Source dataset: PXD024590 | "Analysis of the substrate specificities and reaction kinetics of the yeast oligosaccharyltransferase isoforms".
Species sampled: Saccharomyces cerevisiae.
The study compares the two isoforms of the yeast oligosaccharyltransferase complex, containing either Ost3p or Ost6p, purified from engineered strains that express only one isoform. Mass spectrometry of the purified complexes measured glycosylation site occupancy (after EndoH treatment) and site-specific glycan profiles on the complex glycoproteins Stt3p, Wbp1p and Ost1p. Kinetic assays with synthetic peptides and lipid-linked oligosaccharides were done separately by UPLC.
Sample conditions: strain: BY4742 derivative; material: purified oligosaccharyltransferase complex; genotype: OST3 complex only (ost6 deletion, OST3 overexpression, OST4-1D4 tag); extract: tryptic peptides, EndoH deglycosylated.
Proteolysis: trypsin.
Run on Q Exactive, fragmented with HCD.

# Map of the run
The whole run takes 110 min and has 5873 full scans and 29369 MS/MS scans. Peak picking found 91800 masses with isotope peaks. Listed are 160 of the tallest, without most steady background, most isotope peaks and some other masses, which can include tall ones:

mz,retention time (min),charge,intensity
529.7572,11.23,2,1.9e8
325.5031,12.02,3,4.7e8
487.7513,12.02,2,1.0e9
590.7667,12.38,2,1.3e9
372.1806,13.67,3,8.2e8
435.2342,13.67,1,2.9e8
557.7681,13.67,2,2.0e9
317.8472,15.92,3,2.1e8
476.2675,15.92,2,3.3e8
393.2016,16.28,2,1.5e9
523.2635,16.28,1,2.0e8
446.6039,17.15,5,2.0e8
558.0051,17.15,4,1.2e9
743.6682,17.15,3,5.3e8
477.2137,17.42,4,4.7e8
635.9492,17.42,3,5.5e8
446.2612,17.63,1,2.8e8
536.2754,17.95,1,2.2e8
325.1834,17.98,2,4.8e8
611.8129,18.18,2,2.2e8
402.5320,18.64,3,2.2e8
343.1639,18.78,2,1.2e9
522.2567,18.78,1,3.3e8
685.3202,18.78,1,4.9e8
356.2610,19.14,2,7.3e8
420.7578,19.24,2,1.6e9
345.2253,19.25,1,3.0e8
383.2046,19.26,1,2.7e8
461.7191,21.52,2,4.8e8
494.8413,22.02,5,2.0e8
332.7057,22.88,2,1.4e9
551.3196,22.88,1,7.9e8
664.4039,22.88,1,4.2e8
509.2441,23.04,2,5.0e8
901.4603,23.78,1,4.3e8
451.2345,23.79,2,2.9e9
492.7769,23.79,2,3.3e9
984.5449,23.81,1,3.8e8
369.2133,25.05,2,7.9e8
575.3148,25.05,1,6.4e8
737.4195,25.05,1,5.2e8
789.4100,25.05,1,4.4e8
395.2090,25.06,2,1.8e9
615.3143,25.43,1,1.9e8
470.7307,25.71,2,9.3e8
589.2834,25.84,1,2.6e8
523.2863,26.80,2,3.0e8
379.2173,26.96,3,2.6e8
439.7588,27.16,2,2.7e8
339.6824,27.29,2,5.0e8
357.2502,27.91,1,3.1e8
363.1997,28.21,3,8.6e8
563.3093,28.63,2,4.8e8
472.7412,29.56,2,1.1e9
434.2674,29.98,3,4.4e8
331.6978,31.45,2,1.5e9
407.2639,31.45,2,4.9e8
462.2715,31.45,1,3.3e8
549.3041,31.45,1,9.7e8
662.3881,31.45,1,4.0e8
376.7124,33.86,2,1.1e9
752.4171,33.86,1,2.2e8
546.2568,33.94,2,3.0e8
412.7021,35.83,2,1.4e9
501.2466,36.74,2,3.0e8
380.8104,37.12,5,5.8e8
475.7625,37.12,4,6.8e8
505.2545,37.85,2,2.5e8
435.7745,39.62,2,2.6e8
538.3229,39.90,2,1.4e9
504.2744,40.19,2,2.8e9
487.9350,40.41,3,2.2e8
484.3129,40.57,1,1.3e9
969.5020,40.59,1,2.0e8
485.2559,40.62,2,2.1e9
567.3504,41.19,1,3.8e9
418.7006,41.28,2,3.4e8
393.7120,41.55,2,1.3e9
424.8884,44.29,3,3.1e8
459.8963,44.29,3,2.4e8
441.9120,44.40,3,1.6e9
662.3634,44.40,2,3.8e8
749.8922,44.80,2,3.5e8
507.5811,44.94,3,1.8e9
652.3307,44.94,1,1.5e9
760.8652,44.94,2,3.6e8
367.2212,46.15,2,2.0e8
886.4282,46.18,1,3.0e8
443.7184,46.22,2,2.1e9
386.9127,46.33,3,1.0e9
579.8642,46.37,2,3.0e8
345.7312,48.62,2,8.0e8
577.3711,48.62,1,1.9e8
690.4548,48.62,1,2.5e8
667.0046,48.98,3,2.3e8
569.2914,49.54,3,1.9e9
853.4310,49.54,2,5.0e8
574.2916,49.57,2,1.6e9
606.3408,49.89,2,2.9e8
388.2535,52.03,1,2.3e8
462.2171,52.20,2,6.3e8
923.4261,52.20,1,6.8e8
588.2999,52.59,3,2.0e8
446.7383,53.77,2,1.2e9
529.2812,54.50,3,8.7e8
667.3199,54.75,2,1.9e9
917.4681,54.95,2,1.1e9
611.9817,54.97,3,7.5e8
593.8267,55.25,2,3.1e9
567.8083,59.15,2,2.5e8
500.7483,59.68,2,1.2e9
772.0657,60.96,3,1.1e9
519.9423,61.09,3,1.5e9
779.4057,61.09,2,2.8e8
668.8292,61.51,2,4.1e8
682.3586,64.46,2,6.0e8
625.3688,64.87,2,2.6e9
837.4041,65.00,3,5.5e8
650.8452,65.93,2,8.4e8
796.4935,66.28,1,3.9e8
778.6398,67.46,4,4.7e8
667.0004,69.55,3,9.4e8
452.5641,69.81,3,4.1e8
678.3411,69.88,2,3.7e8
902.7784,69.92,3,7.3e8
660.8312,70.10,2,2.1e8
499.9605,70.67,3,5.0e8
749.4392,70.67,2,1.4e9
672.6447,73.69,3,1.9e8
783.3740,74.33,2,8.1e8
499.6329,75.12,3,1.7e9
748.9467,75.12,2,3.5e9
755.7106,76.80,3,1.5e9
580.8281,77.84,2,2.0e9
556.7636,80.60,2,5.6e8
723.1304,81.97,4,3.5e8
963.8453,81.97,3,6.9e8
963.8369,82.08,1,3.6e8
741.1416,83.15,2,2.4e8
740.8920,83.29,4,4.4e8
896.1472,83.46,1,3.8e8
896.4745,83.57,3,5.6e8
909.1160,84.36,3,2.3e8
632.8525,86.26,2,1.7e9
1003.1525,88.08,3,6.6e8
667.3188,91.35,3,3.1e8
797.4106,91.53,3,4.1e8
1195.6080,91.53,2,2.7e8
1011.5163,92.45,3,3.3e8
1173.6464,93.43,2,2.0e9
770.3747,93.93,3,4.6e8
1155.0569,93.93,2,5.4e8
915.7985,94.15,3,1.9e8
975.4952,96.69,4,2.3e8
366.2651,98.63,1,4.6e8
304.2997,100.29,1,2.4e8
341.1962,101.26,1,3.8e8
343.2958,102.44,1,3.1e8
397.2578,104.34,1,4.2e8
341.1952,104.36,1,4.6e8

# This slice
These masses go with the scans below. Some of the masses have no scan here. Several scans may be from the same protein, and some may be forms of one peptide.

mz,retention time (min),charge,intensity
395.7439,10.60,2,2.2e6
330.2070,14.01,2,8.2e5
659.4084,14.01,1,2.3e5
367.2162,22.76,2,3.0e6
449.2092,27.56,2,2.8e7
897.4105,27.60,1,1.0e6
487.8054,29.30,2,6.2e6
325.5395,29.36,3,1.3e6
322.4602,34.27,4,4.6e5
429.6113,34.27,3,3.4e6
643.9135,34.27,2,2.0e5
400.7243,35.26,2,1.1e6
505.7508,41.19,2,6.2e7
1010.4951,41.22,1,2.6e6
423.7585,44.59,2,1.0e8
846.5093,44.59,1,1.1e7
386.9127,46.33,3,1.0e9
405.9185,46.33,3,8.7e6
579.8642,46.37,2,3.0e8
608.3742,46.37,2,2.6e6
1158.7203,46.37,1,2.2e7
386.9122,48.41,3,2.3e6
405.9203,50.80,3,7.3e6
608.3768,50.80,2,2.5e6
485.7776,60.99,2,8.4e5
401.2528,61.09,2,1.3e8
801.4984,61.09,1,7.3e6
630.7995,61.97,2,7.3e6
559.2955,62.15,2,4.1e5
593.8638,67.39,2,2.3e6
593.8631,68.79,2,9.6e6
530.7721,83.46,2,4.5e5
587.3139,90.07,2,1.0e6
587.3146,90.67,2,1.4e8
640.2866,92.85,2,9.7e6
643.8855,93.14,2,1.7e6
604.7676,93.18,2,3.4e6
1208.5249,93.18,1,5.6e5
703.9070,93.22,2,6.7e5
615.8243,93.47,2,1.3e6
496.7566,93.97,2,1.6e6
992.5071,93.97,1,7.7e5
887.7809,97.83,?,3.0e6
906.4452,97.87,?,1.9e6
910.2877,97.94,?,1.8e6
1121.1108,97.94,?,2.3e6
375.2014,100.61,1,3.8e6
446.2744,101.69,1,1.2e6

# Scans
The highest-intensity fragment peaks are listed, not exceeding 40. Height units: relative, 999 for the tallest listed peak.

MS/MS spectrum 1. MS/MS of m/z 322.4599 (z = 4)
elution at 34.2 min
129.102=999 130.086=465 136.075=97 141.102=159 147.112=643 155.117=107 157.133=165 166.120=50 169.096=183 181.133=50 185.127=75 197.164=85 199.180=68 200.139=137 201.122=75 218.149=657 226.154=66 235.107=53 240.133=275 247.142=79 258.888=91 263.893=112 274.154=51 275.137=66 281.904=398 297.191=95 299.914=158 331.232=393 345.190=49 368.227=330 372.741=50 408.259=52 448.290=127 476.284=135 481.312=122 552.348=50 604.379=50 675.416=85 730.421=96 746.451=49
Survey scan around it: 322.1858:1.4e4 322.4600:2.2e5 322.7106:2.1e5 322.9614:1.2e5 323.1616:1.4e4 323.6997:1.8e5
Top hit: KYAIKPAALLAK
ID confidence: probable, 90%
Source protein: Dolichyl-diphosphooligosaccharide--protein glycosyltransferase subunit STT3 (STT3, P39007)
Labelled peaks: y1-H2O at 129.102, y2 at 218.149, y1 at 147.112, y1-NH3 at 130.086, y3 at 331.232, int. KPAA at 368.227, int. PAA at 240.133, y2-H2O at 200.139, b4 at 476.284, a4 at 448.290, Imm-Y at 136.075, int. KPA at 297.191, y2-NH3 at 201.122, b2-NH3 at 275.137, b2-H2O at 274.154, y3(2+) at 166.120, b5 at 604.379, b3-H2O at 345.190

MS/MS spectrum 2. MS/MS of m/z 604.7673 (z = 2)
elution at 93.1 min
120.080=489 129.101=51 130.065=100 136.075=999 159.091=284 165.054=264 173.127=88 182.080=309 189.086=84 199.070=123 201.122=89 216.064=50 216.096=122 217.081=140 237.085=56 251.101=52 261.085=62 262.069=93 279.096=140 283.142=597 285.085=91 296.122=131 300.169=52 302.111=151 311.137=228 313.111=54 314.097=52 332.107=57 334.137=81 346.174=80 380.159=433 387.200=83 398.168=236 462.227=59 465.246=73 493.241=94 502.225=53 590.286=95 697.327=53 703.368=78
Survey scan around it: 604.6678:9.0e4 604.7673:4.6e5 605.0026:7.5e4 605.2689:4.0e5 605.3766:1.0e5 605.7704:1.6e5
Top hit: FYSLWDTNY
ID confidence: confident, 99%
Source protein: Dolichyl-diphosphooligosaccharide--protein glycosyltransferase subunit STT3 (STT3, P39007)
Labelled peaks: Imm-Y at 136.075, a2 at 283.142, Imm-F at 120.080, b3-H2O at 380.159, y1 at 182.080, Imm-W at 159.091, b3 at 398.168, b2 at 311.137, int. WD at 302.111, int. DT at 217.081, y2-NH3 at 279.096, y2 at 296.122, int. DT-H2O at 199.070, int. TN at 216.096, b4-H2O at 493.241, int. SL at 201.122, int. SL-CO at 173.127, int. DT-CO at 189.086, int. SLW at 387.200, b5 at 697.327, int. SLWD at 502.225, int. YS at 251.101, int. LW at 300.169

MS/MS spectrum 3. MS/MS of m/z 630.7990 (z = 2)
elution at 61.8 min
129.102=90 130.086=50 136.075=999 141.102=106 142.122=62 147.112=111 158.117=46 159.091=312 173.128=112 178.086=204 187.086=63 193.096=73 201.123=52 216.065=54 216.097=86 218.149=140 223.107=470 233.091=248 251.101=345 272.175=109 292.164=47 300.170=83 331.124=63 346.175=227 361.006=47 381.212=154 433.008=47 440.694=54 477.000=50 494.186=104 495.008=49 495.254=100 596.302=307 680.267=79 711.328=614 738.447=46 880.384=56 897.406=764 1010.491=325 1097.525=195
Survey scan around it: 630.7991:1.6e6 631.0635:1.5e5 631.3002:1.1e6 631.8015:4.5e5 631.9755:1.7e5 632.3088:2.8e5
Top hit: YSLWDTNYAK
ID confidence: confident, 99%
Source protein: Dolichyl-diphosphooligosaccharide--protein glycosyltransferase subunit STT3 (STT3, P39007)
Labelled peaks: Imm-Y at 136.075, y7 at 897.406, y6 at 711.328, a2 at 223.107, b2 at 251.101, y8 at 1010.491, Imm-W at 159.091, y5 at 596.302, b2-H2O at 233.091, b3-H2O at 346.175, y9 at 1097.525, y3 at 381.212, y2 at 218.149, y1 at 147.112, int. LW-CO at 272.175, int. DTNY at 494.186, y4 at 495.254, y1-H2O at 129.102, int. TN at 216.097, int. LW at 300.170, int. DTN at 331.124, b7 at 880.384, y7-NH3(2+) at 440.694, y2-NH3 at 201.123, y1-NH3 at 130.086

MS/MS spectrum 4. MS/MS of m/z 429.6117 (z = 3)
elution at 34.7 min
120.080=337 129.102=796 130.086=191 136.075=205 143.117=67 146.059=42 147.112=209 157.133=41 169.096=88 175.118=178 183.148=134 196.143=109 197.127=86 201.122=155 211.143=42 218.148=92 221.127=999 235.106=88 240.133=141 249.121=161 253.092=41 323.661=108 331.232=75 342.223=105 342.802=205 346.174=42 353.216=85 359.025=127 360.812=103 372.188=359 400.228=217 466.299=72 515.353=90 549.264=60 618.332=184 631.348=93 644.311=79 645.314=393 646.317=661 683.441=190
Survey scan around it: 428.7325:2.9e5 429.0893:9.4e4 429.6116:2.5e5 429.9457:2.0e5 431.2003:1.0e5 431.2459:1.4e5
Same neutral mass as scan 1, in a different charge state. Recurring here: that scan's y1, y2 and y3.
Top hit: KYAIKPAALLAK
ID confidence: probable, 90%
Source protein: Dolichyl-diphosphooligosaccharide--protein glycosyltransferase subunit STT3 (STT3, P39007)
Labelled peaks: y1-H2O at 129.102, y1 at 147.112, Imm-Y at 136.075, y1-NH3 at 130.086, y7 at 683.441, y2-NH3 at 201.122, y7(2+) at 342.223, y2 at 218.148, y5 at 515.353, y3 at 331.232, b3-NH3 at 346.174

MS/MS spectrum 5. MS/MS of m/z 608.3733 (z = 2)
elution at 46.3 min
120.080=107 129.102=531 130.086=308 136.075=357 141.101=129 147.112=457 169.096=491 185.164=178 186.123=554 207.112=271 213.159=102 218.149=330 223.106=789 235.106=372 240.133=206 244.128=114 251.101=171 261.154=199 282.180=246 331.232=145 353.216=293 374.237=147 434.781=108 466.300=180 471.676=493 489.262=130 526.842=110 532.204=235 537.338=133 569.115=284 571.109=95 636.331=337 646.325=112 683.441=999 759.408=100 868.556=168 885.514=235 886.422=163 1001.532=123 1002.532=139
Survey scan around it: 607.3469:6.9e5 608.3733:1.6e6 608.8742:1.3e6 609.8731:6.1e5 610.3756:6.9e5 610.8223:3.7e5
Compared with scan 1, this peptide measures about 71.08 Da lighter. Shared peaks include that scan's y1, y2 and y3.
Top hit: YAIK(cam)PAALLAK
ID confidence: probable, 90%
Source protein: Dolichyl-diphosphooligosaccharide--protein glycosyltransferase subunit STT3 (STT3, P39007)
Labelled peaks: y7 at 683.441, y1-H2O at 129.102, y1 at 147.112, b2 at 235.106, Imm-Y at 136.075, y2 at 218.149, y1-NH3 at 130.086, int. PAAL at 353.216, a2 at 207.112, b8 at 885.514, int. PAA at 240.133, int. PAALL at 466.300, y8 at 868.556, y3 at 331.232, int. PAALLA at 537.338, y10(2+) at 526.842, y8(2+) at 434.781

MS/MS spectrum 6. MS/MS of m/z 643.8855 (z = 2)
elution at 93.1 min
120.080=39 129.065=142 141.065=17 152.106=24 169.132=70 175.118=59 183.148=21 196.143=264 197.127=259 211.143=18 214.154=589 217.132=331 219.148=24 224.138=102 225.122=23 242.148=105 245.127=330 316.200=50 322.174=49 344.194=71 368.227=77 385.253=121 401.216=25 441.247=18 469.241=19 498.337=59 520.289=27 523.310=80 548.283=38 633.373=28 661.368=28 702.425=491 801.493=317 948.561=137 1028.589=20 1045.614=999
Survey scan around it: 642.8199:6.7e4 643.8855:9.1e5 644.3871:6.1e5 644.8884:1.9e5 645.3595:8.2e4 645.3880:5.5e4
Top hit: QIPFVGFLPIR
ID confidence: confident, 99%
Source protein: Dolichyl-diphosphooligosaccharide--protein glycosyltransferase subunit STT3 (STT3, P39007)
Labelled peaks: y9 at 1045.614, a2 at 214.154, y6 at 702.425, int. PF-CO at 217.132, int. PF at 245.127, y7 at 801.493, y8 at 948.561, y3 at 385.253, b2 at 242.148, b2-H2O at 224.138, y9(2+) at 523.310, y3-NH3 at 368.227, int. PFV at 344.194, y1 at 175.118, y4 at 498.337, b3-NH3 at 322.174, Imm-F at 120.080, int. PFVGF at 548.283, int. PFVGFL at 661.368, int. PFVG at 401.216, b2-NH3 at 225.122, int. IP-CO at 183.148, y9-NH3 at 1028.589, b4-NH3 at 469.241, int. IP at 211.143

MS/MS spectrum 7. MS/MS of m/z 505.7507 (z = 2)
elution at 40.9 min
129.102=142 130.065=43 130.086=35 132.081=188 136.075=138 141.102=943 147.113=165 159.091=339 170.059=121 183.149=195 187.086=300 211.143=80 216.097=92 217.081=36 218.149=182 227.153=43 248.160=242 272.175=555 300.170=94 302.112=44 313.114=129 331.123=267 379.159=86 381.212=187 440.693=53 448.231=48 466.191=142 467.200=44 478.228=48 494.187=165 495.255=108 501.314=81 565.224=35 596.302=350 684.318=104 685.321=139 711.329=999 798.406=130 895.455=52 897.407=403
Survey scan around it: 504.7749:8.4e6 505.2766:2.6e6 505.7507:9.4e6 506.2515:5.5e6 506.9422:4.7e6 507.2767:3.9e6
Compared with scan 3, the neutral mass is about 250.10 Da lighter. The peaks in common include that scan's y1, y2, y3, y4, y5, y6 and y7.
Top hit: LWDTNYAK
ID confidence: confident, 99%
Source protein: Dolichyl-diphosphooligosaccharide--protein glycosyltransferase subunit STT3 (STT3, P39007)
Labelled peaks: y6 at 711.329, a2 at 272.175, y7 at 897.407, y5 at 596.302, Imm-W at 159.091, int. DTN at 331.123, y3 at 381.212, y2 at 218.149, y1 at 147.113, int. DTNY at 494.187, y1-H2O at 129.102, Imm-Y at 136.075, int. DTN-H2O at 313.114, y4 at 495.255, b2 at 300.170, int. TN at 216.097, int. TNY at 379.159, y7-NH3(2+) at 440.693, y4-NH3 at 478.228, int. WD at 302.112, int. DT at 217.081, y1-NH3 at 130.086

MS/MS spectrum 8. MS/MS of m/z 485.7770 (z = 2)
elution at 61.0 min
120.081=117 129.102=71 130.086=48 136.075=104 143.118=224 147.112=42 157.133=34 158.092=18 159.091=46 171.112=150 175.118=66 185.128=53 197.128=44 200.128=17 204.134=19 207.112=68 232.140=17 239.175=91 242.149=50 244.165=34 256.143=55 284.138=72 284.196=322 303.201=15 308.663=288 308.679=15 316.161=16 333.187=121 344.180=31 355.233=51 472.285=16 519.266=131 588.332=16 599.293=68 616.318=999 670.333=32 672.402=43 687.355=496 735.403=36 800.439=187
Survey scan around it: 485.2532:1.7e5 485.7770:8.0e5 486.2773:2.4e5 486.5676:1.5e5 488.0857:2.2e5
Top hit: GLIAPWTGR
ID confidence: confident, 99%
Source protein: Dolichyl-diphosphooligosaccharide--protein glycosyltransferase subunit STT3 (STT3, P39007)
Labelled peaks: y5 at 616.318, y6 at 687.355, b3 at 284.196, y5(2+) at 308.663, a2 at 143.118, y7 at 800.439, b2 at 171.112, y4 at 519.266, y3 at 333.187, int. PW at 284.138, y5-NH3 at 599.293, y1 at 175.118, int. PW-CO at 256.143, int. IA at 185.128, b4 at 355.233, Imm-W at 159.091, int. IA-CO at 157.133, y6-NH3 at 670.333, y6(2+) at 344.180, y1-NH3 at 158.092, y2 at 232.140, y3-NH3 at 316.161

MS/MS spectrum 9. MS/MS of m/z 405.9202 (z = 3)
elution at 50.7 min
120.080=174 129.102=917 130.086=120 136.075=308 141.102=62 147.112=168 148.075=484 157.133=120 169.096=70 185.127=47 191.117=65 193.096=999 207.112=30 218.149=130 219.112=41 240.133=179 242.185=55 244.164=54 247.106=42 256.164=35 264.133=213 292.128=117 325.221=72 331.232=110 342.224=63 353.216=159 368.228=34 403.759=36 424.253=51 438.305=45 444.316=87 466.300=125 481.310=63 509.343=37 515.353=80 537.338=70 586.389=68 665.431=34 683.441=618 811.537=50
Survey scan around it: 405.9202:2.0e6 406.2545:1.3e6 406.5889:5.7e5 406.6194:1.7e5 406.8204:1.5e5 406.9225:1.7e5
Same neutral mass as scan 5, in a different charge state, but 4 min later. A modification may sit on another residue here, which would move the fragments between the two sites. Recurring here: that scan's y1, y2, y3 and y7.
Top hit: (cam)-YAIKPAALLAK
ID confidence: likely, 75%
Source protein: Dolichyl-diphosphooligosaccharide--protein glycosyltransferase subunit STT3 (STT3, P39007), if the peptide is right
Labelled peaks: a1 at 193.096, y1-H2O at 129.102, y7 at 683.441, Imm-Y at 136.075, a2 at 264.133, int. PAA at 240.133, y1 at 147.112, int. PAAL at 353.216, y2 at 218.149, int. PAALL at 466.300, int. AI-CO at 157.133, y1-NH3 at 130.086, b2 at 292.128, y3 at 331.232, y4 at 444.316, y5 at 515.353, int. PA at 169.096, int. PAALLA at 537.338, y6 at 586.389, y7(2+) at 342.224, int. PA-CO at 141.102, int. IK at 242.185, y8 at 811.537, int. AI at 185.127, int. AAL at 256.164, int. KPAA at 368.228

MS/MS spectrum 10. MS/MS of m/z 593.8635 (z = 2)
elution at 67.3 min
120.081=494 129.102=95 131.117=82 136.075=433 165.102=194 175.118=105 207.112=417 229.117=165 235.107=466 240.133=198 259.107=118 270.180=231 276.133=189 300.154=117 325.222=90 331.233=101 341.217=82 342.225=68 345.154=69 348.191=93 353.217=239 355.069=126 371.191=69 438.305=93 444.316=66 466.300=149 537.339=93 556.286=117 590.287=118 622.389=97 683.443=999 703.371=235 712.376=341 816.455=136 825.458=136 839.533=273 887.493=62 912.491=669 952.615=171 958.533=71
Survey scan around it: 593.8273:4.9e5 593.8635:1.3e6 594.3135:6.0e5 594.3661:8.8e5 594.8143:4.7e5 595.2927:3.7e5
Compared with scan 5, this peptide measures about 29.02 Da lighter. The peaks in common include that scan's b2, y3 and y7. Moved by the same mass: that scan's y8 to 839.533.
Top hit: YAIK(fo)PAALLAK
ID confidence: probable, 90%
Source protein: Dolichyl-diphosphooligosaccharide--protein glycosyltransferase subunit STT3 (STT3, P39007)
Labelled peaks: y7 at 683.443, b2 at 235.107, Imm-Y at 136.075, a2 at 207.112, y8 at 839.533, int. PAAL at 353.217, int. PAA at 240.133, y9 at 952.615, int. PAALL at 466.300, y3 at 331.233, y1-H2O at 129.102, b3 at 348.191, int. PAALLA at 537.339, int. AIK(fo) at 341.217, y7(2+) at 342.225, y4 at 444.316

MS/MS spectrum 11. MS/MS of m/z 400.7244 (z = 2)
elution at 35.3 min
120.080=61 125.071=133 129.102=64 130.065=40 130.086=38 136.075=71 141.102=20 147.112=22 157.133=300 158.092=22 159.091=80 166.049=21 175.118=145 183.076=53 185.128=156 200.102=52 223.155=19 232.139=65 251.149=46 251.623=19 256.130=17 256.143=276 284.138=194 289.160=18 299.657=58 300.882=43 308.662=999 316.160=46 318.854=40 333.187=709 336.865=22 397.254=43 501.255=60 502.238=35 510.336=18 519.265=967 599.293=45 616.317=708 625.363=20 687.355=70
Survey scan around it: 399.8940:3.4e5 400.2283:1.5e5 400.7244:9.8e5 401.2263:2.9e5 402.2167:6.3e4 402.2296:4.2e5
Relative to scan 8, the neutral mass is about 170.11 Da lighter. The peaks in common include that scan's y1, y2, y3, y4, y5, y5(2+) and y6. Shifted by that mass: that scan's b4 to 185.128 (b2 here).
Top hit: IAPWTGR
ID confidence: confident, 99%
Source protein: Dolichyl-diphosphooligosaccharide--protein glycosyltransferase subunit STT3 (STT3, P39007)
Labelled peaks: y5(2+) at 308.662, y4 at 519.265, y3 at 333.187, y5 at 616.317, a2 at 157.133, int. PW-CO at 256.143, int. PW at 284.138, b2 at 185.128, y1 at 175.118, Imm-W at 159.091, y6 at 687.355, y2 at 232.139, y4-H2O at 501.255, y5-H2O(2+) at 299.657, y3-NH3 at 316.160, y5-NH3 at 599.293, y4-NH3 at 502.238, y1-NH3 at 158.092, y4-NH3(2+) at 251.623

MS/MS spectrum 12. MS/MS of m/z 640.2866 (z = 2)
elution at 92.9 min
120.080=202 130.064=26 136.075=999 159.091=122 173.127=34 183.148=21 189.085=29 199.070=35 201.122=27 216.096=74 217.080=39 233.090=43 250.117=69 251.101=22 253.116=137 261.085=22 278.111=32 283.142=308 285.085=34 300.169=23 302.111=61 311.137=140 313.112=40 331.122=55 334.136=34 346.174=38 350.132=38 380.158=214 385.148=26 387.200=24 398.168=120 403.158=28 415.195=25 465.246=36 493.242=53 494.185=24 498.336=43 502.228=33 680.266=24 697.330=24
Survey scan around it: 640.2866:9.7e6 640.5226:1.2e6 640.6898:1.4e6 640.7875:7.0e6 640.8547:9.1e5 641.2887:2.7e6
Top hit: FYSLWDTNYA
ID confidence: possible, 45%
Source protein: Dolichyl-diphosphooligosaccharide--protein glycosyltransferase subunit STT3 (STT3, P39007), if the peptide is right
Labelled peaks: Imm-Y at 136.075, a2 at 283.142, b3-H2O at 380.158, Imm-F at 120.080, b2 at 311.137, y2 at 253.116, Imm-W at 159.091, b3 at 398.168, int. TN at 216.096, int. NY-CO at 250.117, int. WD at 302.111, int. DTN at 331.122, b4-H2O at 493.242, int. YS-H2O at 233.090, int. DTN-H2O at 313.112, int. DT at 217.080, y3-NH3 at 350.132, int. DT-H2O at 199.070, int. SL-CO at 173.127, int. SLWD at 502.228, int. NY at 278.111, int. DT-CO at 189.085, int. WDT at 403.158, int. SL at 201.122, int. WDT-H2O at 385.148, int. LWD at 415.195, b5 at 697.330, int. DTNY at 494.185, int. SLW at 387.200, int. LW at 300.169, int. YS at 251.101

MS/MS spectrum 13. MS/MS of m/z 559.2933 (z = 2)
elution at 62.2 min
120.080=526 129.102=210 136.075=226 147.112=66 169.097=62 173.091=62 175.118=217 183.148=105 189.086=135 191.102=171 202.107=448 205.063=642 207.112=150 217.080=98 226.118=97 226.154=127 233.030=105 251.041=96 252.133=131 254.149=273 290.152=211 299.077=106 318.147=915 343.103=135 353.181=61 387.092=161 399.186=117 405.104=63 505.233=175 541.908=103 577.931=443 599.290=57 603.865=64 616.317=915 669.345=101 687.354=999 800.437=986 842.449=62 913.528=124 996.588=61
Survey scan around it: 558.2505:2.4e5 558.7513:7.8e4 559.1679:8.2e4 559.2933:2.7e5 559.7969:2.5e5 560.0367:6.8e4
Against scan 8, the neutral mass is about 147.03 Da heavier. Shared peaks include that scan's y1, y5, y6 and y7. Moved by the same mass: that scan's b2 to 318.147 (b3 here).
Top hit: M(ox)GLIAPWTGR
ID confidence: confident, 99%
Source protein: Dolichyl-diphosphooligosaccharide--protein glycosyltransferase subunit STT3 (STT3, P39007)
Labelled peaks: y6 at 687.354, y7 at 800.437, b3 at 318.147, y5 at 616.317, b2 at 205.063, b3-CH4SO at 254.149, y1 at 175.118, a3 at 290.152, y8 at 913.528, y6-H2O at 669.345, int. AP at 169.097, y5-NH3 at 599.290

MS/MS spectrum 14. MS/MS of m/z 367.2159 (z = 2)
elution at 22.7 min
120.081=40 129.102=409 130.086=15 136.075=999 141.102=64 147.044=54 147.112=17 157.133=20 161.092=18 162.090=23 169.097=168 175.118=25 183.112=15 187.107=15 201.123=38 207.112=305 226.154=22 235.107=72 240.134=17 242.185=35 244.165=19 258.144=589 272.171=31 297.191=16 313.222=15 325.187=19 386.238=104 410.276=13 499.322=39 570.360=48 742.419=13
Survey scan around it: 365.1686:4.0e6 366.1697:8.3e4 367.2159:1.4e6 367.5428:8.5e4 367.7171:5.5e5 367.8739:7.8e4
Compared with scan 10, the neutral mass is about 453.30 Da lighter. Shared peaks include scan 10's b2. Shifted by that mass: scan 10's y8 to 386.238 (y4 here), y9 to 499.322 (y5 here).
Top hit: YAIKPAA
ID confidence: confident, 99%
Source protein: Dolichyl-diphosphooligosaccharide--protein glycosyltransferase subunit STT3 (STT3, P39007)
Labelled peaks: Imm-Y at 136.075, y3 at 258.144, a2 at 207.112, int. PA at 169.097, y4 at 386.238, b2 at 235.107, int. PA-CO at 141.102, y6 at 570.360, y5 at 499.322, int. IK at 242.185, int. KP at 226.154, y2 at 161.092, y3-H2O at 240.134, int. KPA at 297.191, int. AIK at 313.222, int. AIKP at 410.276

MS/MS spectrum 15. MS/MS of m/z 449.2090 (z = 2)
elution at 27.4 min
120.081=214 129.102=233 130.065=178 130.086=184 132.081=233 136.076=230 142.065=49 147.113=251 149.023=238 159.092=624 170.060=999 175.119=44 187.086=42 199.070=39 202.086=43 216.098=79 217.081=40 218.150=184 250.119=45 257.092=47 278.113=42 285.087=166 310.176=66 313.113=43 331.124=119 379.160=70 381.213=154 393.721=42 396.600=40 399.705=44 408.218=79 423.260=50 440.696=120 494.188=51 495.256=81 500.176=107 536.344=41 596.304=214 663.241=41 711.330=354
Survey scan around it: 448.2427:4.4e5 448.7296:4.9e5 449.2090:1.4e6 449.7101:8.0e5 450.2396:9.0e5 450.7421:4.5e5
Relative to scan 7, this peptide measures about 113.08 Da lighter. Shared peaks include that scan's y1, y2, y3, y4, y5 and y6.
Top hit: WDTNYAK
ID confidence: confident, 99%
Source protein: Dolichyl-diphosphooligosaccharide--protein glycosyltransferase subunit STT3 (STT3, P39007)
Labelled peaks: Imm-W at 159.092, y6 at 711.330, y1 at 147.113, y1-H2O at 129.102, Imm-Y at 136.076, y5 at 596.304, y1-NH3 at 130.086, y2 at 218.150, y3 at 381.213, parent-NH3(2+) at 440.696, int. DTN at 331.124, b4-NH3 at 500.176, y4 at 495.256, int. TN at 216.098, int. TNY at 379.160, int. DTNY at 494.188, int. NY-CO at 250.119, int. DTN-H2O at 313.113, int. NY at 278.113, b5-NH3 at 663.241, int. DT at 217.081, int. DT-H2O at 199.070

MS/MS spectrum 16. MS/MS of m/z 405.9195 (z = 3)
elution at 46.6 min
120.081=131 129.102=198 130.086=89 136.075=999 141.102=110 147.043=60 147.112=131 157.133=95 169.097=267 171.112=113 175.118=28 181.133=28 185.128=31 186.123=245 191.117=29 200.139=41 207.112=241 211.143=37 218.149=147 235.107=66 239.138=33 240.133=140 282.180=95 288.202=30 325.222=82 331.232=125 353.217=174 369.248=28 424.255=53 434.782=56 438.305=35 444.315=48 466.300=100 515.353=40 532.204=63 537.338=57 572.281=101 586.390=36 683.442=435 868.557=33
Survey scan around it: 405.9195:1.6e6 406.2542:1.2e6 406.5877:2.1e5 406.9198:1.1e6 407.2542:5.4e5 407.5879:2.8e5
The same neutral mass as scan 5, in a different charge state and at about the same time. Shared peaks include scan 5's b2, y1, y2, y3, y7, y8 and y8(2+).
Top hit: YAIK(cam)PAALLAK
ID confidence: probable, 90%
Source protein: Dolichyl-diphosphooligosaccharide--protein glycosyltransferase subunit STT3 (STT3, P39007)
Labelled peaks: Imm-Y at 136.075, y7 at 683.442, int. PA at 169.097, a2 at 207.112, y1-H2O at 129.102, int. PAAL at 353.217, y2 at 218.149, int. PAA at 240.133, y1 at 147.112, y3 at 331.232, int. PA-CO at 141.102, int. PAALL at 466.300, int. AI-CO at 157.133, y1-NH3 at 130.086, b2 at 235.107, int. PAALLA at 537.338, y8(2+) at 434.782, y4 at 444.315, y2-H2O at 200.139, y5 at 515.353, y6 at 586.390, y8 at 868.557, int. AI at 185.128, int. AALL at 369.248

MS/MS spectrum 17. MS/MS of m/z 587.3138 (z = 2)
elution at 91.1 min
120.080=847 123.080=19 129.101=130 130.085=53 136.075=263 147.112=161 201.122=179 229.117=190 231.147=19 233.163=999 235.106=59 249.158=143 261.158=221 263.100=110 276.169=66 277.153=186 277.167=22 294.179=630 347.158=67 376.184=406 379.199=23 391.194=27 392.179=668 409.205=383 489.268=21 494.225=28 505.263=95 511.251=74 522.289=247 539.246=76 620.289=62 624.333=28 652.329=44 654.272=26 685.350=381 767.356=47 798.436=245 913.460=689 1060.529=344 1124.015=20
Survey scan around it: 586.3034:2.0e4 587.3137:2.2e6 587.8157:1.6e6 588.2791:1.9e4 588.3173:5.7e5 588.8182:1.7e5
Top hit: IFDIYLDFK
ID confidence: confident, 99%
Source protein: Dolichyl-diphosphooligosaccharide--protein glycosyltransferase subunit STT3 (STT3, P39007)
Labelled peaks: a2 at 233.163, Imm-F at 120.080, y7 at 913.460, y3-NH3 at 392.179, y2 at 294.179, b3 at 376.184, y3 at 409.205, y5 at 685.350, y8 at 1060.529, Imm-Y at 136.075, y4 at 522.289, y6 at 798.436, b2 at 261.158, int. DI at 229.117, y2-NH3 at 277.153, int. DI-CO at 201.122, y1 at 147.112, y1-H2O at 129.101, int. FD at 263.100, y4-NH3 at 505.263, int. FDIY at 539.246, y2-H2O at 276.169, int. FD-CO at 235.106, y1-NH3 at 130.085, b5 at 652.329, a5 at 624.333, y3-H2O at 391.194, b4 at 489.268

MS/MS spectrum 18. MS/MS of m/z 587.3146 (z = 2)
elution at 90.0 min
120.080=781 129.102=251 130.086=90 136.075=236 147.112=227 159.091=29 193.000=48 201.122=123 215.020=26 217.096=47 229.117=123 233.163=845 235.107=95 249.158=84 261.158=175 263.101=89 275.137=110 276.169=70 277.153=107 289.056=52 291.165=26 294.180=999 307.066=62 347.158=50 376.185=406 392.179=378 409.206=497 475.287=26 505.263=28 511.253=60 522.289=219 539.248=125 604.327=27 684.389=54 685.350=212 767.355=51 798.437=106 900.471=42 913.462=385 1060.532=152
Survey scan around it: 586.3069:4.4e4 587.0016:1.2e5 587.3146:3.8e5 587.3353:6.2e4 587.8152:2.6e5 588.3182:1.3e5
The same precursor as scan 17. Shared peaks include scan 17's y1, y2, y3, y4, y5, y6, y7 and y8.
Top hit: IFDIYLDFK
ID confidence: confident, 99%
Source protein: Dolichyl-diphosphooligosaccharide--protein glycosyltransferase subunit STT3 (STT3, P39007)
Labelled peaks: y2 at 294.180, a2 at 233.163, Imm-F at 120.080, y3 at 409.206, b3 at 376.185, y7 at 913.462, y3-NH3 at 392.179, y1-H2O at 129.102, Imm-Y at 136.075, y1 at 147.112, y4 at 522.289, y5 at 685.350, b2 at 261.158, y8 at 1060.532, int. FDIY at 539.248, int. DI at 229.117, int. DI-CO at 201.122, y2-NH3 at 277.153, y6 at 798.437, int. FD-CO at 235.107, y1-NH3 at 130.086, int. FD at 263.101, y2-H2O at 276.169, y4-NH3 at 505.263

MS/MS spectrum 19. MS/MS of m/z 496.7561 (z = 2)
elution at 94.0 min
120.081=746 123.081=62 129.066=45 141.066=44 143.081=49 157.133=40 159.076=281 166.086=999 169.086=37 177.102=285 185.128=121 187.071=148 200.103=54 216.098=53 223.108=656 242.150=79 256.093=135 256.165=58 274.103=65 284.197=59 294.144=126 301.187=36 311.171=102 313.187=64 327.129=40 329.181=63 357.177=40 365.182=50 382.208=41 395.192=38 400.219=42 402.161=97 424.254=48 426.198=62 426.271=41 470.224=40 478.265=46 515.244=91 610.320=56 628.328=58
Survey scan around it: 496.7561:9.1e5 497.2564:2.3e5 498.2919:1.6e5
Top hit: DASAGLLAAGF
ID confidence: confident, 99%
Source protein: Dolichyl-diphosphooligosaccharide--protein glycosyltransferase subunit STT3 (STT3, P39007)
Labelled peaks: y1 at 166.086, Imm-F at 120.081, y2 at 223.108, a2 at 159.076, b2 at 187.071, b3-H2O at 256.093, y3 at 294.144, int. LA at 185.128, b5 at 402.161, b6 at 515.244, int. AGL at 242.150, b3 at 274.103, int. LAAG at 313.187, int. SAGL at 329.181, int. GLL at 284.197, b7 at 628.328, int. LAA at 256.165, b7-H2O at 610.320, int. AAG at 200.103, int. SAG at 216.098, y4 at 365.182, int. AA at 143.081, y5 at 478.265, int. AG at 129.066, int. LA-CO at 157.133, b4-H2O at 327.129

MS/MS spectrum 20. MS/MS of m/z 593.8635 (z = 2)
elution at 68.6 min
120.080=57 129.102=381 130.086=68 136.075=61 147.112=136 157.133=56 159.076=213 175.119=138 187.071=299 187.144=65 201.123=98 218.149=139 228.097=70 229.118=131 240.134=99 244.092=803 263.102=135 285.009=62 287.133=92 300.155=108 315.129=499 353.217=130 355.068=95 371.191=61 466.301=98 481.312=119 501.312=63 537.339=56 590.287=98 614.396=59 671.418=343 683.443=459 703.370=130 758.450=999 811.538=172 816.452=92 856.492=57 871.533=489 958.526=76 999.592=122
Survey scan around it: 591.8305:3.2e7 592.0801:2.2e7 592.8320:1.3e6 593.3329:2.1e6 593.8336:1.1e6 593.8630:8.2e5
Against scan 5, the neutral mass is about 29.02 Da lighter. The peaks in common include that scan's y1, y2 and y7. Moved by the same mass: that scan's b8 to 856.492.
Top hit: (fo)-YAIKPAALLAK
ID confidence: probable, 85%
Source protein: Dolichyl-diphosphooligosaccharide--protein glycosyltransferase subunit STT3 (STT3, P39007)
Labelled peaks: y7 at 683.443, y1-H2O at 129.102, y8 at 811.538, y2 at 218.149, y1 at 147.112, b2 at 263.102, y2-NH3 at 201.123, y1-NH3 at 130.086, Imm-Y at 136.075, b8 at 856.492

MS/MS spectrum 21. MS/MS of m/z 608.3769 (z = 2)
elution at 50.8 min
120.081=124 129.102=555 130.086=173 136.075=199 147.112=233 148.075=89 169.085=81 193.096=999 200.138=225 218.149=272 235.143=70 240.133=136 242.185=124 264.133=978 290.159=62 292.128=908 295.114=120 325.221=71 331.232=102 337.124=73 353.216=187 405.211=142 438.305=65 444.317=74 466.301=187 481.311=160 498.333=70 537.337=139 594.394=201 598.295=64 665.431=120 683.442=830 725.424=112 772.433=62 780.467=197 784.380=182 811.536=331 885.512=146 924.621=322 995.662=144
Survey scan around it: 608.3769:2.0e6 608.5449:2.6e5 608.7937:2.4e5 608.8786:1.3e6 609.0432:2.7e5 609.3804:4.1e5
Same neutral mass as scan 16, in a different charge state, but 4 min later. A modification may sit on another residue here, which would move the fragments between the two sites. Shared peaks include that scan's y1, y2, y3, y4 and y7.
Top hit: (cam)-YAIKPAALLAK
ID confidence: probable, 90%
Source protein: Dolichyl-diphosphooligosaccharide--protein glycosyltransferase subunit STT3 (STT3, P39007)
Labelled peaks: a1 at 193.096, a2 at 264.133, b2 at 292.128, y7 at 683.442, y1-H2O at 129.102, y8 at 811.536, y9 at 924.621, y2 at 218.149, y1 at 147.112, y2-H2O at 200.138, Imm-Y at 136.075, int. PAAL at 353.216, int. PAALL at 466.301, y1-NH3 at 130.086, b8 at 885.512, y10 at 995.662, b3 at 405.211, int. PAALLA at 537.337, int. PAA at 240.133, int. IK at 242.185, y3 at 331.232, y4 at 444.317, y10(2+) at 498.333, b7 at 772.433

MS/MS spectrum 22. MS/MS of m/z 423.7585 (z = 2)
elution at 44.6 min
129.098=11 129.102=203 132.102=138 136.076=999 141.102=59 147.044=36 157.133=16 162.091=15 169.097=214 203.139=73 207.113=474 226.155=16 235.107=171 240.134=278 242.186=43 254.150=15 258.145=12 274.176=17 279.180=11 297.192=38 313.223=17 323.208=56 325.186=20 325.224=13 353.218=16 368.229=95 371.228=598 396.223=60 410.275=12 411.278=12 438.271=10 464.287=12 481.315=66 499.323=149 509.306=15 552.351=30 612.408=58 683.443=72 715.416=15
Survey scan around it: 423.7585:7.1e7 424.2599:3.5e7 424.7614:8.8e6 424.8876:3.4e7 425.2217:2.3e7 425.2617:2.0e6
Relative to scan 14, this peptide measures about 113.09 Da heavier. The peaks in common include scan 14's b2. Shifted by that mass: scan 14's y2 to 274.176 (y3 here), y3 to 371.228 (y4 here), y4 to 499.323 (y5 here), y5 to 612.408 (y6 here), y6 to 683.443 (y7 here).
Top hit: YAIKPAAL
ID confidence: confident, 99%
Source protein: Dolichyl-diphosphooligosaccharide--protein glycosyltransferase subunit STT3 (STT3, P39007)
Labelled peaks: Imm-Y at 136.076, y4 at 371.228, a2 at 207.113, int. PAA at 240.134, int. PA at 169.097, b2 at 235.107, y5 at 499.323, y1 at 132.102, int. KPAA at 368.229, y2 at 203.139, y7 at 683.443, int. PA-CO at 141.102, y6 at 612.408, int. IK at 242.186, int. KPA at 297.192, y3 at 274.176, int. AIK at 313.223, int. KP at 226.155, y4-H2O at 353.218, b7 at 715.416, int. AIKP at 410.275

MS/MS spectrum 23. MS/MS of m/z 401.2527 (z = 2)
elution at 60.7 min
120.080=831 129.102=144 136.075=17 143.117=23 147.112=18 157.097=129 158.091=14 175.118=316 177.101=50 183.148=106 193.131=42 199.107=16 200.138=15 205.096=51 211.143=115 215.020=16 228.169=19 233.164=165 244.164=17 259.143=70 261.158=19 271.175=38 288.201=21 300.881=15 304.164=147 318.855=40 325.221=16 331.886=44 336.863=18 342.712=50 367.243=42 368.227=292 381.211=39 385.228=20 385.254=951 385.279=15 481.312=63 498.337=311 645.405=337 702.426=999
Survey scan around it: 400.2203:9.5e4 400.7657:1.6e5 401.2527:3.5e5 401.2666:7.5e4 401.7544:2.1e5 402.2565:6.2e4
Against scan 6, this peptide measures about 485.27 Da lighter. The peaks in common include scan 6's y1, y3, y4 and y6.
Top hit: VGFLPIR
ID confidence: confident, 99%
Source protein: Dolichyl-diphosphooligosaccharide--protein glycosyltransferase subunit STT3 (STT3, P39007)
Labelled peaks: y6 at 702.426, y3 at 385.254, Imm-F at 120.080, y5 at 645.405, y1 at 175.118, y4 at 498.337, y3-NH3 at 368.227, int. FL-CO at 233.164, b3 at 304.164, a2 at 129.102, b2 at 157.097, int. LP at 211.143, int. LP-CO at 183.148, y4-NH3 at 481.312, int. GF at 205.096, int. GF-CO at 177.101, y3-H2O at 367.243, y2-NH3 at 271.175, y2 at 288.201, int. FL at 261.158, y1-NH3 at 158.091

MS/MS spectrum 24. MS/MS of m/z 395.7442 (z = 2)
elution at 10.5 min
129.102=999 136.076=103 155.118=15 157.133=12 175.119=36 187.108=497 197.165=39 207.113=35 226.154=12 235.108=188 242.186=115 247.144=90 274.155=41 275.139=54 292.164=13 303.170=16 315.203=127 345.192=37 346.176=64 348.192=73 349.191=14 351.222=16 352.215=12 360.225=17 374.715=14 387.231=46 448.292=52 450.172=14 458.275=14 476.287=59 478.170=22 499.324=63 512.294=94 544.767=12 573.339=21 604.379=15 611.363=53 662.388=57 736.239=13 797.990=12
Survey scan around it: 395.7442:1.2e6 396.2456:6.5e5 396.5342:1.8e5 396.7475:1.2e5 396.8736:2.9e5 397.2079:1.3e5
Top hit: KYAIKPA
ID confidence: confident, 98%
Source protein: Dolichyl-diphosphooligosaccharide--protein glycosyltransferase subunit STT3 (STT3, P39007)
Labelled peaks: y2 at 187.108, y3 at 315.203, Imm-Y at 136.076, int. YAI at 348.192, b3-NH3 at 346.176, y5 at 499.324, b4 at 476.287, y6 at 662.388, b2-NH3 at 275.139, a4 at 448.292, parent-NH3(2+) at 387.231, b2-H2O at 274.155, b3-H2O at 345.192, b6(2+) at 351.222, b5 at 604.379, b4-H2O at 458.275, b2 at 292.164

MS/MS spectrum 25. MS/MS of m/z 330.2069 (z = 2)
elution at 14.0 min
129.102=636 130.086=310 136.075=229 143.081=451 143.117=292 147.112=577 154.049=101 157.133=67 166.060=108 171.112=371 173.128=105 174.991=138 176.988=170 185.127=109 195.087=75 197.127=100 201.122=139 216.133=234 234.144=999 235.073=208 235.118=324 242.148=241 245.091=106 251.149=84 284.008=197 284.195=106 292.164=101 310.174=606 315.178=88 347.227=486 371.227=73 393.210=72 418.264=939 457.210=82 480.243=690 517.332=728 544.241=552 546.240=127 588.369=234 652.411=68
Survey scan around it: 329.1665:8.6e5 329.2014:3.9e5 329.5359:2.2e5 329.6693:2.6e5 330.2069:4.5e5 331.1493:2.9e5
Top hit: AAVALSK
ID confidence: confident, 99%
Source protein: Dolichyl-diphosphooligosaccharide--protein glycosyltransferase subunit STT3 (STT3, P39007)
Labelled peaks: y2 at 234.144, y4 at 418.264, y5 at 517.332, y1-H2O at 129.102, y1 at 147.112, y3 at 347.227, b2 at 143.081, int. AV at 171.112, y1-NH3 at 130.086, int. AV-CO at 143.117, b3 at 242.148, y6 at 588.369, y2-H2O at 216.133, y4-NH3(2+) at 201.122, int. AL at 185.127, int. VAL at 284.195, int. VALS at 371.227, int. AL-CO at 157.133

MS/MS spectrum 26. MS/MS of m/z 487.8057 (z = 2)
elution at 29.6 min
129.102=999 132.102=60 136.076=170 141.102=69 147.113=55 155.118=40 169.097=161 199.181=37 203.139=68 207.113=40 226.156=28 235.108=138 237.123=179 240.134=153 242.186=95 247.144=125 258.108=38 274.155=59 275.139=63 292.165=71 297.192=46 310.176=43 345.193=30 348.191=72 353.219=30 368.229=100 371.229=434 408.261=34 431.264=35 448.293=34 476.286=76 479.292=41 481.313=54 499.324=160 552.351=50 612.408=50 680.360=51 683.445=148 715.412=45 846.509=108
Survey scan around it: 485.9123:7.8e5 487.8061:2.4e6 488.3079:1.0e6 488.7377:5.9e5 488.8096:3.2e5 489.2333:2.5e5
Against scan 22, this peptide measures about 128.09 Da heavier. Recurring here: that scan's y1, y2, y4, y5, y6 and y7.
Top hit: KYAIKPAAL
ID confidence: confident, 99%
Source protein: Dolichyl-diphosphooligosaccharide--protein glycosyltransferase subunit STT3 (STT3, P39007)
Labelled peaks: y4 at 371.229, Imm-Y at 136.076, y5 at 499.324, int. PAA at 240.134, y7 at 683.445, y8 at 846.509, int. KPAA at 368.229, b4 at 476.286, int. YAI at 348.191, b2 at 292.165, y2 at 203.139, b2-NH3 at 275.139, y1 at 132.102, b2-H2O at 274.155, y6 at 612.408, int. KPA at 297.192, parent-NH3(2+) at 479.292, a4 at 448.293, b3-H2O at 345.193, y4-H2O at 353.219

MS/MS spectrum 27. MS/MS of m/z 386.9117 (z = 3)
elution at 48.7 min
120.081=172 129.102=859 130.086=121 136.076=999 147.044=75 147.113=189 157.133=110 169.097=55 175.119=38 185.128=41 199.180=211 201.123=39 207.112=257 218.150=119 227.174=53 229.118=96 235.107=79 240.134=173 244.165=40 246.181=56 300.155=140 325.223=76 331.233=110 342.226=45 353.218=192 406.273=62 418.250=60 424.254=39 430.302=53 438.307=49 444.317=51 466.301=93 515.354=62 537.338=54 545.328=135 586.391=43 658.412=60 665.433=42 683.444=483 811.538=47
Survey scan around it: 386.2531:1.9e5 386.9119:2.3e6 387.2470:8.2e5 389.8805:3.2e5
Compared with scan 5, the neutral mass is about 57.02 Da lighter. Recurring here: that scan's b2, y1, y2, y3 and y7. Shifted by that mass, divided by the ion's charge: scan 5's y8 to 811.538, y8(2+) to 406.273.
Top hit: YAIKPAALLAK
ID confidence: confident, 99%
Source protein: Dolichyl-diphosphooligosaccharide--protein glycosyltransferase subunit STT3 (STT3, P39007)
Labelled peaks: Imm-Y at 136.076, y1-H2O at 129.102, y7 at 683.444, a2 at 207.112, int. LL-CO at 199.180, int. PAAL at 353.218, y1 at 147.113, int. PAA at 240.134, y1-NH3 at 130.086, y2 at 218.150, int. AI-CO at 157.133, y3 at 331.233, int. PAALL at 466.301, b2 at 235.107, y8(2+) at 406.273, y5 at 515.354, int. PA at 169.097, int. PAALLA at 537.338, int. LL at 227.174, y4 at 444.317, y8 at 811.538, y7(2+) at 342.226, y6 at 586.391, int. AI at 185.128, y2-NH3 at 201.123

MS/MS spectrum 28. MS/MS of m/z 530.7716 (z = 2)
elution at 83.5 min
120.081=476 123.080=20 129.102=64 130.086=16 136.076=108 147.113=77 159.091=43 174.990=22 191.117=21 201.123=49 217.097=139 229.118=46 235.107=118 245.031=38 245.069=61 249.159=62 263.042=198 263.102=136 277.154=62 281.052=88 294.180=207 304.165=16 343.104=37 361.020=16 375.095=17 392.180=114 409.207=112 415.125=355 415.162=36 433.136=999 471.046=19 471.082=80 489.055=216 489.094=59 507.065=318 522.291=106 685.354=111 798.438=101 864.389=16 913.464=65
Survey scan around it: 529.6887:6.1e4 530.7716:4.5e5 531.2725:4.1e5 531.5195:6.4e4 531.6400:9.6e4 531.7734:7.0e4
Compared with scan 17, this peptide measures about 113.08 Da lighter. Shared peaks include scan 17's y1, y2, y3, y4, y5, y6 and y7. Moved by the same mass: that scan's b3 to 263.102 (b2 here).
Top hit: FDIYLDFK
ID confidence: confident, 99%
Source protein: Dolichyl-diphosphooligosaccharide--protein glycosyltransferase subunit STT3 (STT3, P39007)
Labelled peaks: Imm-F at 120.081, y2 at 294.180, b2 at 263.102, a2 at 235.107, y3-NH3 at 392.180, y3 at 409.207, y5 at 685.354, Imm-Y at 136.076, y4 at 522.291, y6 at 798.438, y1 at 147.113, y7 at 913.464, y1-H2O at 129.102, y2-NH3 at 277.154, y1-NH3 at 130.086

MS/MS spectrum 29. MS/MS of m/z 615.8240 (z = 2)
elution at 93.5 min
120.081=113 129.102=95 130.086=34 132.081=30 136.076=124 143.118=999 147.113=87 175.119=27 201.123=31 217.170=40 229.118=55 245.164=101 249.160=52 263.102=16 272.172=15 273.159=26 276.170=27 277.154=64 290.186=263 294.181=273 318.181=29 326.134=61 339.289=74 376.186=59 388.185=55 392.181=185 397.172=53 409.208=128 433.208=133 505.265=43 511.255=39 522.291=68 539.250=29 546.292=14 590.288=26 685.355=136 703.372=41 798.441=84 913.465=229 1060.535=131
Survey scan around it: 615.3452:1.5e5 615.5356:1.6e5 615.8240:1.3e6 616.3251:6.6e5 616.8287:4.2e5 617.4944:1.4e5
Relative to scan 18, the neutral mass is about 57.02 Da heavier. The peaks in common include scan 18's y1, y2, y3, y4, y5, y6, y7 and y8. Moved by the same mass: scan 18's b2 to 318.181, b3 to 433.208.
Top hit: (cam)-IFDIYLDFK
ID confidence: probable, 90%
Source protein: Dolichyl-diphosphooligosaccharide--protein glycosyltransferase subunit STT3 (STT3, P39007)
Labelled peaks: a1 at 143.118, y2 at 294.181, a2 at 290.186, y7 at 913.465, y3-NH3 at 392.181, y5 at 685.355, b3 at 433.208, y8 at 1060.535, y3 at 409.208, Imm-Y at 136.076, Imm-F at 120.081, y1-H2O at 129.102, y1 at 147.113, y6 at 798.441, y4 at 522.291, y2-NH3 at 277.154, int. FDI at 376.186, int. DI at 229.118, y4-NH3 at 505.265, y1-NH3 at 130.086, int. DI-CO at 201.123, int. FDIY at 539.250, b2 at 318.181, y2-H2O at 276.170, int. FD at 263.102, b4 at 546.292

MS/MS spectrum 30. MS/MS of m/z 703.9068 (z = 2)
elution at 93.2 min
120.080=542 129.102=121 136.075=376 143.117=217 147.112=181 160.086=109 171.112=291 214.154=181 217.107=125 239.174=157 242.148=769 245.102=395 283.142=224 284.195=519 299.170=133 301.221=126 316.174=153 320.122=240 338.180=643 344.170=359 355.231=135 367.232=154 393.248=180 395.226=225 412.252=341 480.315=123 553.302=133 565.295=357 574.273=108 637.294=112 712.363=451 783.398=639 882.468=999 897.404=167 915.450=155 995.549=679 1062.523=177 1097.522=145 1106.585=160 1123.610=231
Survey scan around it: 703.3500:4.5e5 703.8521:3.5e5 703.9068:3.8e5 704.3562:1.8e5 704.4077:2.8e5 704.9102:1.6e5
Top hit: GLIQIVAFGDFVK
ID confidence: confident, 99%
Source protein: Dolichyl-diphosphooligosaccharide--protein glycosyltransferase subunit STT3 (STT3, P39007)
Labelled peaks: y8 at 882.468, int. IQ at 242.148, y9 at 995.549, y7 at 783.398, Imm-F at 120.080, b3 at 284.195, y6 at 712.363, y5 at 565.295, b4 at 412.252, b2 at 171.112, int. FGD at 320.122, y10 at 1123.610, b4-NH3 at 395.226, a2 at 143.117, y1 at 147.112, int. IQ-CO at 214.154, y3 at 393.248, y10-NH3 at 1106.585, int. LIQ at 355.231, y10-H2O(2+) at 553.302, y1-H2O at 129.102

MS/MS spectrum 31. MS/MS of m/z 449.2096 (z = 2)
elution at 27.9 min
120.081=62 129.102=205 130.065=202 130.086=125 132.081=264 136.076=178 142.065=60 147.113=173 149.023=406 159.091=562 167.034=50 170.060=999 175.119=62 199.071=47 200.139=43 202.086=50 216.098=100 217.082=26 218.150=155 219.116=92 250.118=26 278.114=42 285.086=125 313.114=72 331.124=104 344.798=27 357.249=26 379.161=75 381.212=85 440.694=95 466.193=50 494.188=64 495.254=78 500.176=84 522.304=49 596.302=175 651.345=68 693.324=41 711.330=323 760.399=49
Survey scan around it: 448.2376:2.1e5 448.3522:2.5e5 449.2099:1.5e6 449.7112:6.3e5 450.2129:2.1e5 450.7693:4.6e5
Same precursor as scan 15. Recurring here: scan 15's y1, y2, y3, y4, y5 and y6.
Top hit: WDTNYAK
ID confidence: confident, 99%
Source protein: Dolichyl-diphosphooligosaccharide--protein glycosyltransferase subunit STT3 (STT3, P39007)
Labelled peaks: Imm-W at 159.091, y6 at 711.330, y1-H2O at 129.102, Imm-Y at 136.076, y5 at 596.302, y1 at 147.113, y2 at 218.150, y1-NH3 at 130.086, int. DTN at 331.124, parent-NH3(2+) at 440.694, y3 at 381.212, b4-NH3 at 500.176, y4 at 495.254, int. TNY at 379.161, int. DTN-H2O at 313.114, int. DTNY at 494.188, y2-H2O at 200.139, y6-H2O at 693.324

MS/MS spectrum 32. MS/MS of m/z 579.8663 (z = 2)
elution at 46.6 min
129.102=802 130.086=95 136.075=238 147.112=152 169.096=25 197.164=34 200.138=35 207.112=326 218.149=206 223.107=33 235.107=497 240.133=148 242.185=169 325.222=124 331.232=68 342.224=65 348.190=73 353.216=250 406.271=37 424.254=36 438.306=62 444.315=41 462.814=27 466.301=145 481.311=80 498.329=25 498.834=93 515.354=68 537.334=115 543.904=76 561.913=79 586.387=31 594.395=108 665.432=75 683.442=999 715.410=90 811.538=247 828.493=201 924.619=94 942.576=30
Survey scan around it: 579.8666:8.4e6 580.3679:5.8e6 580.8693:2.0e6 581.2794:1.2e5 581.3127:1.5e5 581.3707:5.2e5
The same neutral mass as scan 27, at another charge, but 2 min earlier. Recurring here: scan 27's y3, y4, y5, y6, y7, y7(2+), y8 and y8(2+).
Top hit: YAIKPAALLAK
ID confidence: confident, 99%
Source protein: Dolichyl-diphosphooligosaccharide--protein glycosyltransferase subunit STT3 (STT3, P39007)
Labelled peaks: y7 at 683.442, y1-H2O at 129.102, b2 at 235.107, a2 at 207.112, int. PAAL at 353.216, y8 at 811.538, Imm-Y at 136.075, y2 at 218.149, b8 at 828.493, int. IK at 242.185, y1 at 147.112, int. PAA at 240.133, int. PAALL at 466.301, int. PAALLA at 537.334, y1-NH3 at 130.086, y9 at 924.619, b7 at 715.410, b3 at 348.190, y3 at 331.232, y5 at 515.354, y7(2+) at 342.224, y4 at 444.315, y8(2+) at 406.271, y2-H2O at 200.138, y6 at 586.387, y9(2+) at 462.814, y10(2+) at 498.329, int. PA at 169.096

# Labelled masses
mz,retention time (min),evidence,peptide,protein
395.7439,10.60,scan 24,KYAIKPA,STT3
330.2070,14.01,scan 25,AAVALSK,STT3
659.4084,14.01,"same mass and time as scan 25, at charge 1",AAVALSK,STT3
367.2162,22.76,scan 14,YAIKPAA,STT3
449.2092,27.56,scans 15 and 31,WDTNYAK,STT3
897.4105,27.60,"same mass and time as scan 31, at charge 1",WDTNYAK,STT3
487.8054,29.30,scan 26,KYAIKPAAL,STT3
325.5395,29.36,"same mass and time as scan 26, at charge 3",KYAIKPAAL,STT3
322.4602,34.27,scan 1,KYAIKPAALLAK,STT3
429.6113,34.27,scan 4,KYAIKPAALLAK,STT3
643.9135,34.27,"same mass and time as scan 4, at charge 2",KYAIKPAALLAK,STT3
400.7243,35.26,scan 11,IAPWTGR,STT3
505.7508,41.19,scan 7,LWDTNYAK,STT3
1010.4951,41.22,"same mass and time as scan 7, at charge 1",LWDTNYAK,STT3
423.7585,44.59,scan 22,YAIKPAAL,STT3
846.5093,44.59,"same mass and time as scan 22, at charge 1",YAIKPAAL,STT3
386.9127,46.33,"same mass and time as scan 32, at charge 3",YAIKPAALLAK,STT3
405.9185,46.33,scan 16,YAIK(cam)PAALLAK,STT3
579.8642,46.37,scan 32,YAIKPAALLAK,STT3
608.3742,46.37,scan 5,YAIK(cam)PAALLAK,STT3
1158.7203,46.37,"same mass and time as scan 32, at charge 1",YAIKPAALLAK,STT3
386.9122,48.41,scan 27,YAIKPAALLAK,STT3
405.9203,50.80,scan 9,(cam)-YAIKPAALLAK (uncertain),"STT3, if the peptide is right"
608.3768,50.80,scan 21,(cam)-YAIKPAALLAK,STT3
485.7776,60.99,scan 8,GLIAPWTGR,STT3
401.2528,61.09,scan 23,VGFLPIR,STT3
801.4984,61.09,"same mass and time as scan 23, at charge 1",VGFLPIR,STT3
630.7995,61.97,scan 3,YSLWDTNYAK,STT3
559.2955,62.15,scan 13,M(ox)GLIAPWTGR,STT3
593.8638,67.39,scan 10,YAIK(fo)PAALLAK,STT3
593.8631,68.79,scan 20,(fo)-YAIKPAALLAK,STT3
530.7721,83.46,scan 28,FDIYLDFK,STT3
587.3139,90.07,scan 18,IFDIYLDFK,STT3
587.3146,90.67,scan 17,IFDIYLDFK,STT3
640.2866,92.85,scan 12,FYSLWDTNYA (only a guess),"STT3, if the peptide is right"
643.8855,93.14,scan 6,QIPFVGFLPIR,STT3
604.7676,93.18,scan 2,FYSLWDTNY,STT3
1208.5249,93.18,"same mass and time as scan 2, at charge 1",FYSLWDTNY,STT3
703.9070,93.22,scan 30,GLIQIVAFGDFVK,STT3
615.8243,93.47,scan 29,(cam)-IFDIYLDFK,STT3
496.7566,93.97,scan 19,DASAGLLAAGF,STT3
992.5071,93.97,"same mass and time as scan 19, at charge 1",DASAGLLAAGF,STT3
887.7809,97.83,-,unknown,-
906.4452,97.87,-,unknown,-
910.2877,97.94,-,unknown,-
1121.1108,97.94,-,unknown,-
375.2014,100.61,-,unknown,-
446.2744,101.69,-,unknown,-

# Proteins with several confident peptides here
- Scans 1, 2, 3, 4, 5, 6, 7, 8, 10, 11, 13, 14, 15, 16, 17, 18, 19, 20, 21, 22, 23, 24, 25, 26, 27, 28, 29, 30, 31 and 32: 20 peptides of Dolichyl-diphosphooligosaccharide--protein glycosyltransferase subunit STT3 (STT3, P39007). These scans cover residues 139-149, 252-262, 274-286, 319-339, 417-432 and 437-448 of its 718 residues. Scans 9 and 12 may belong here too.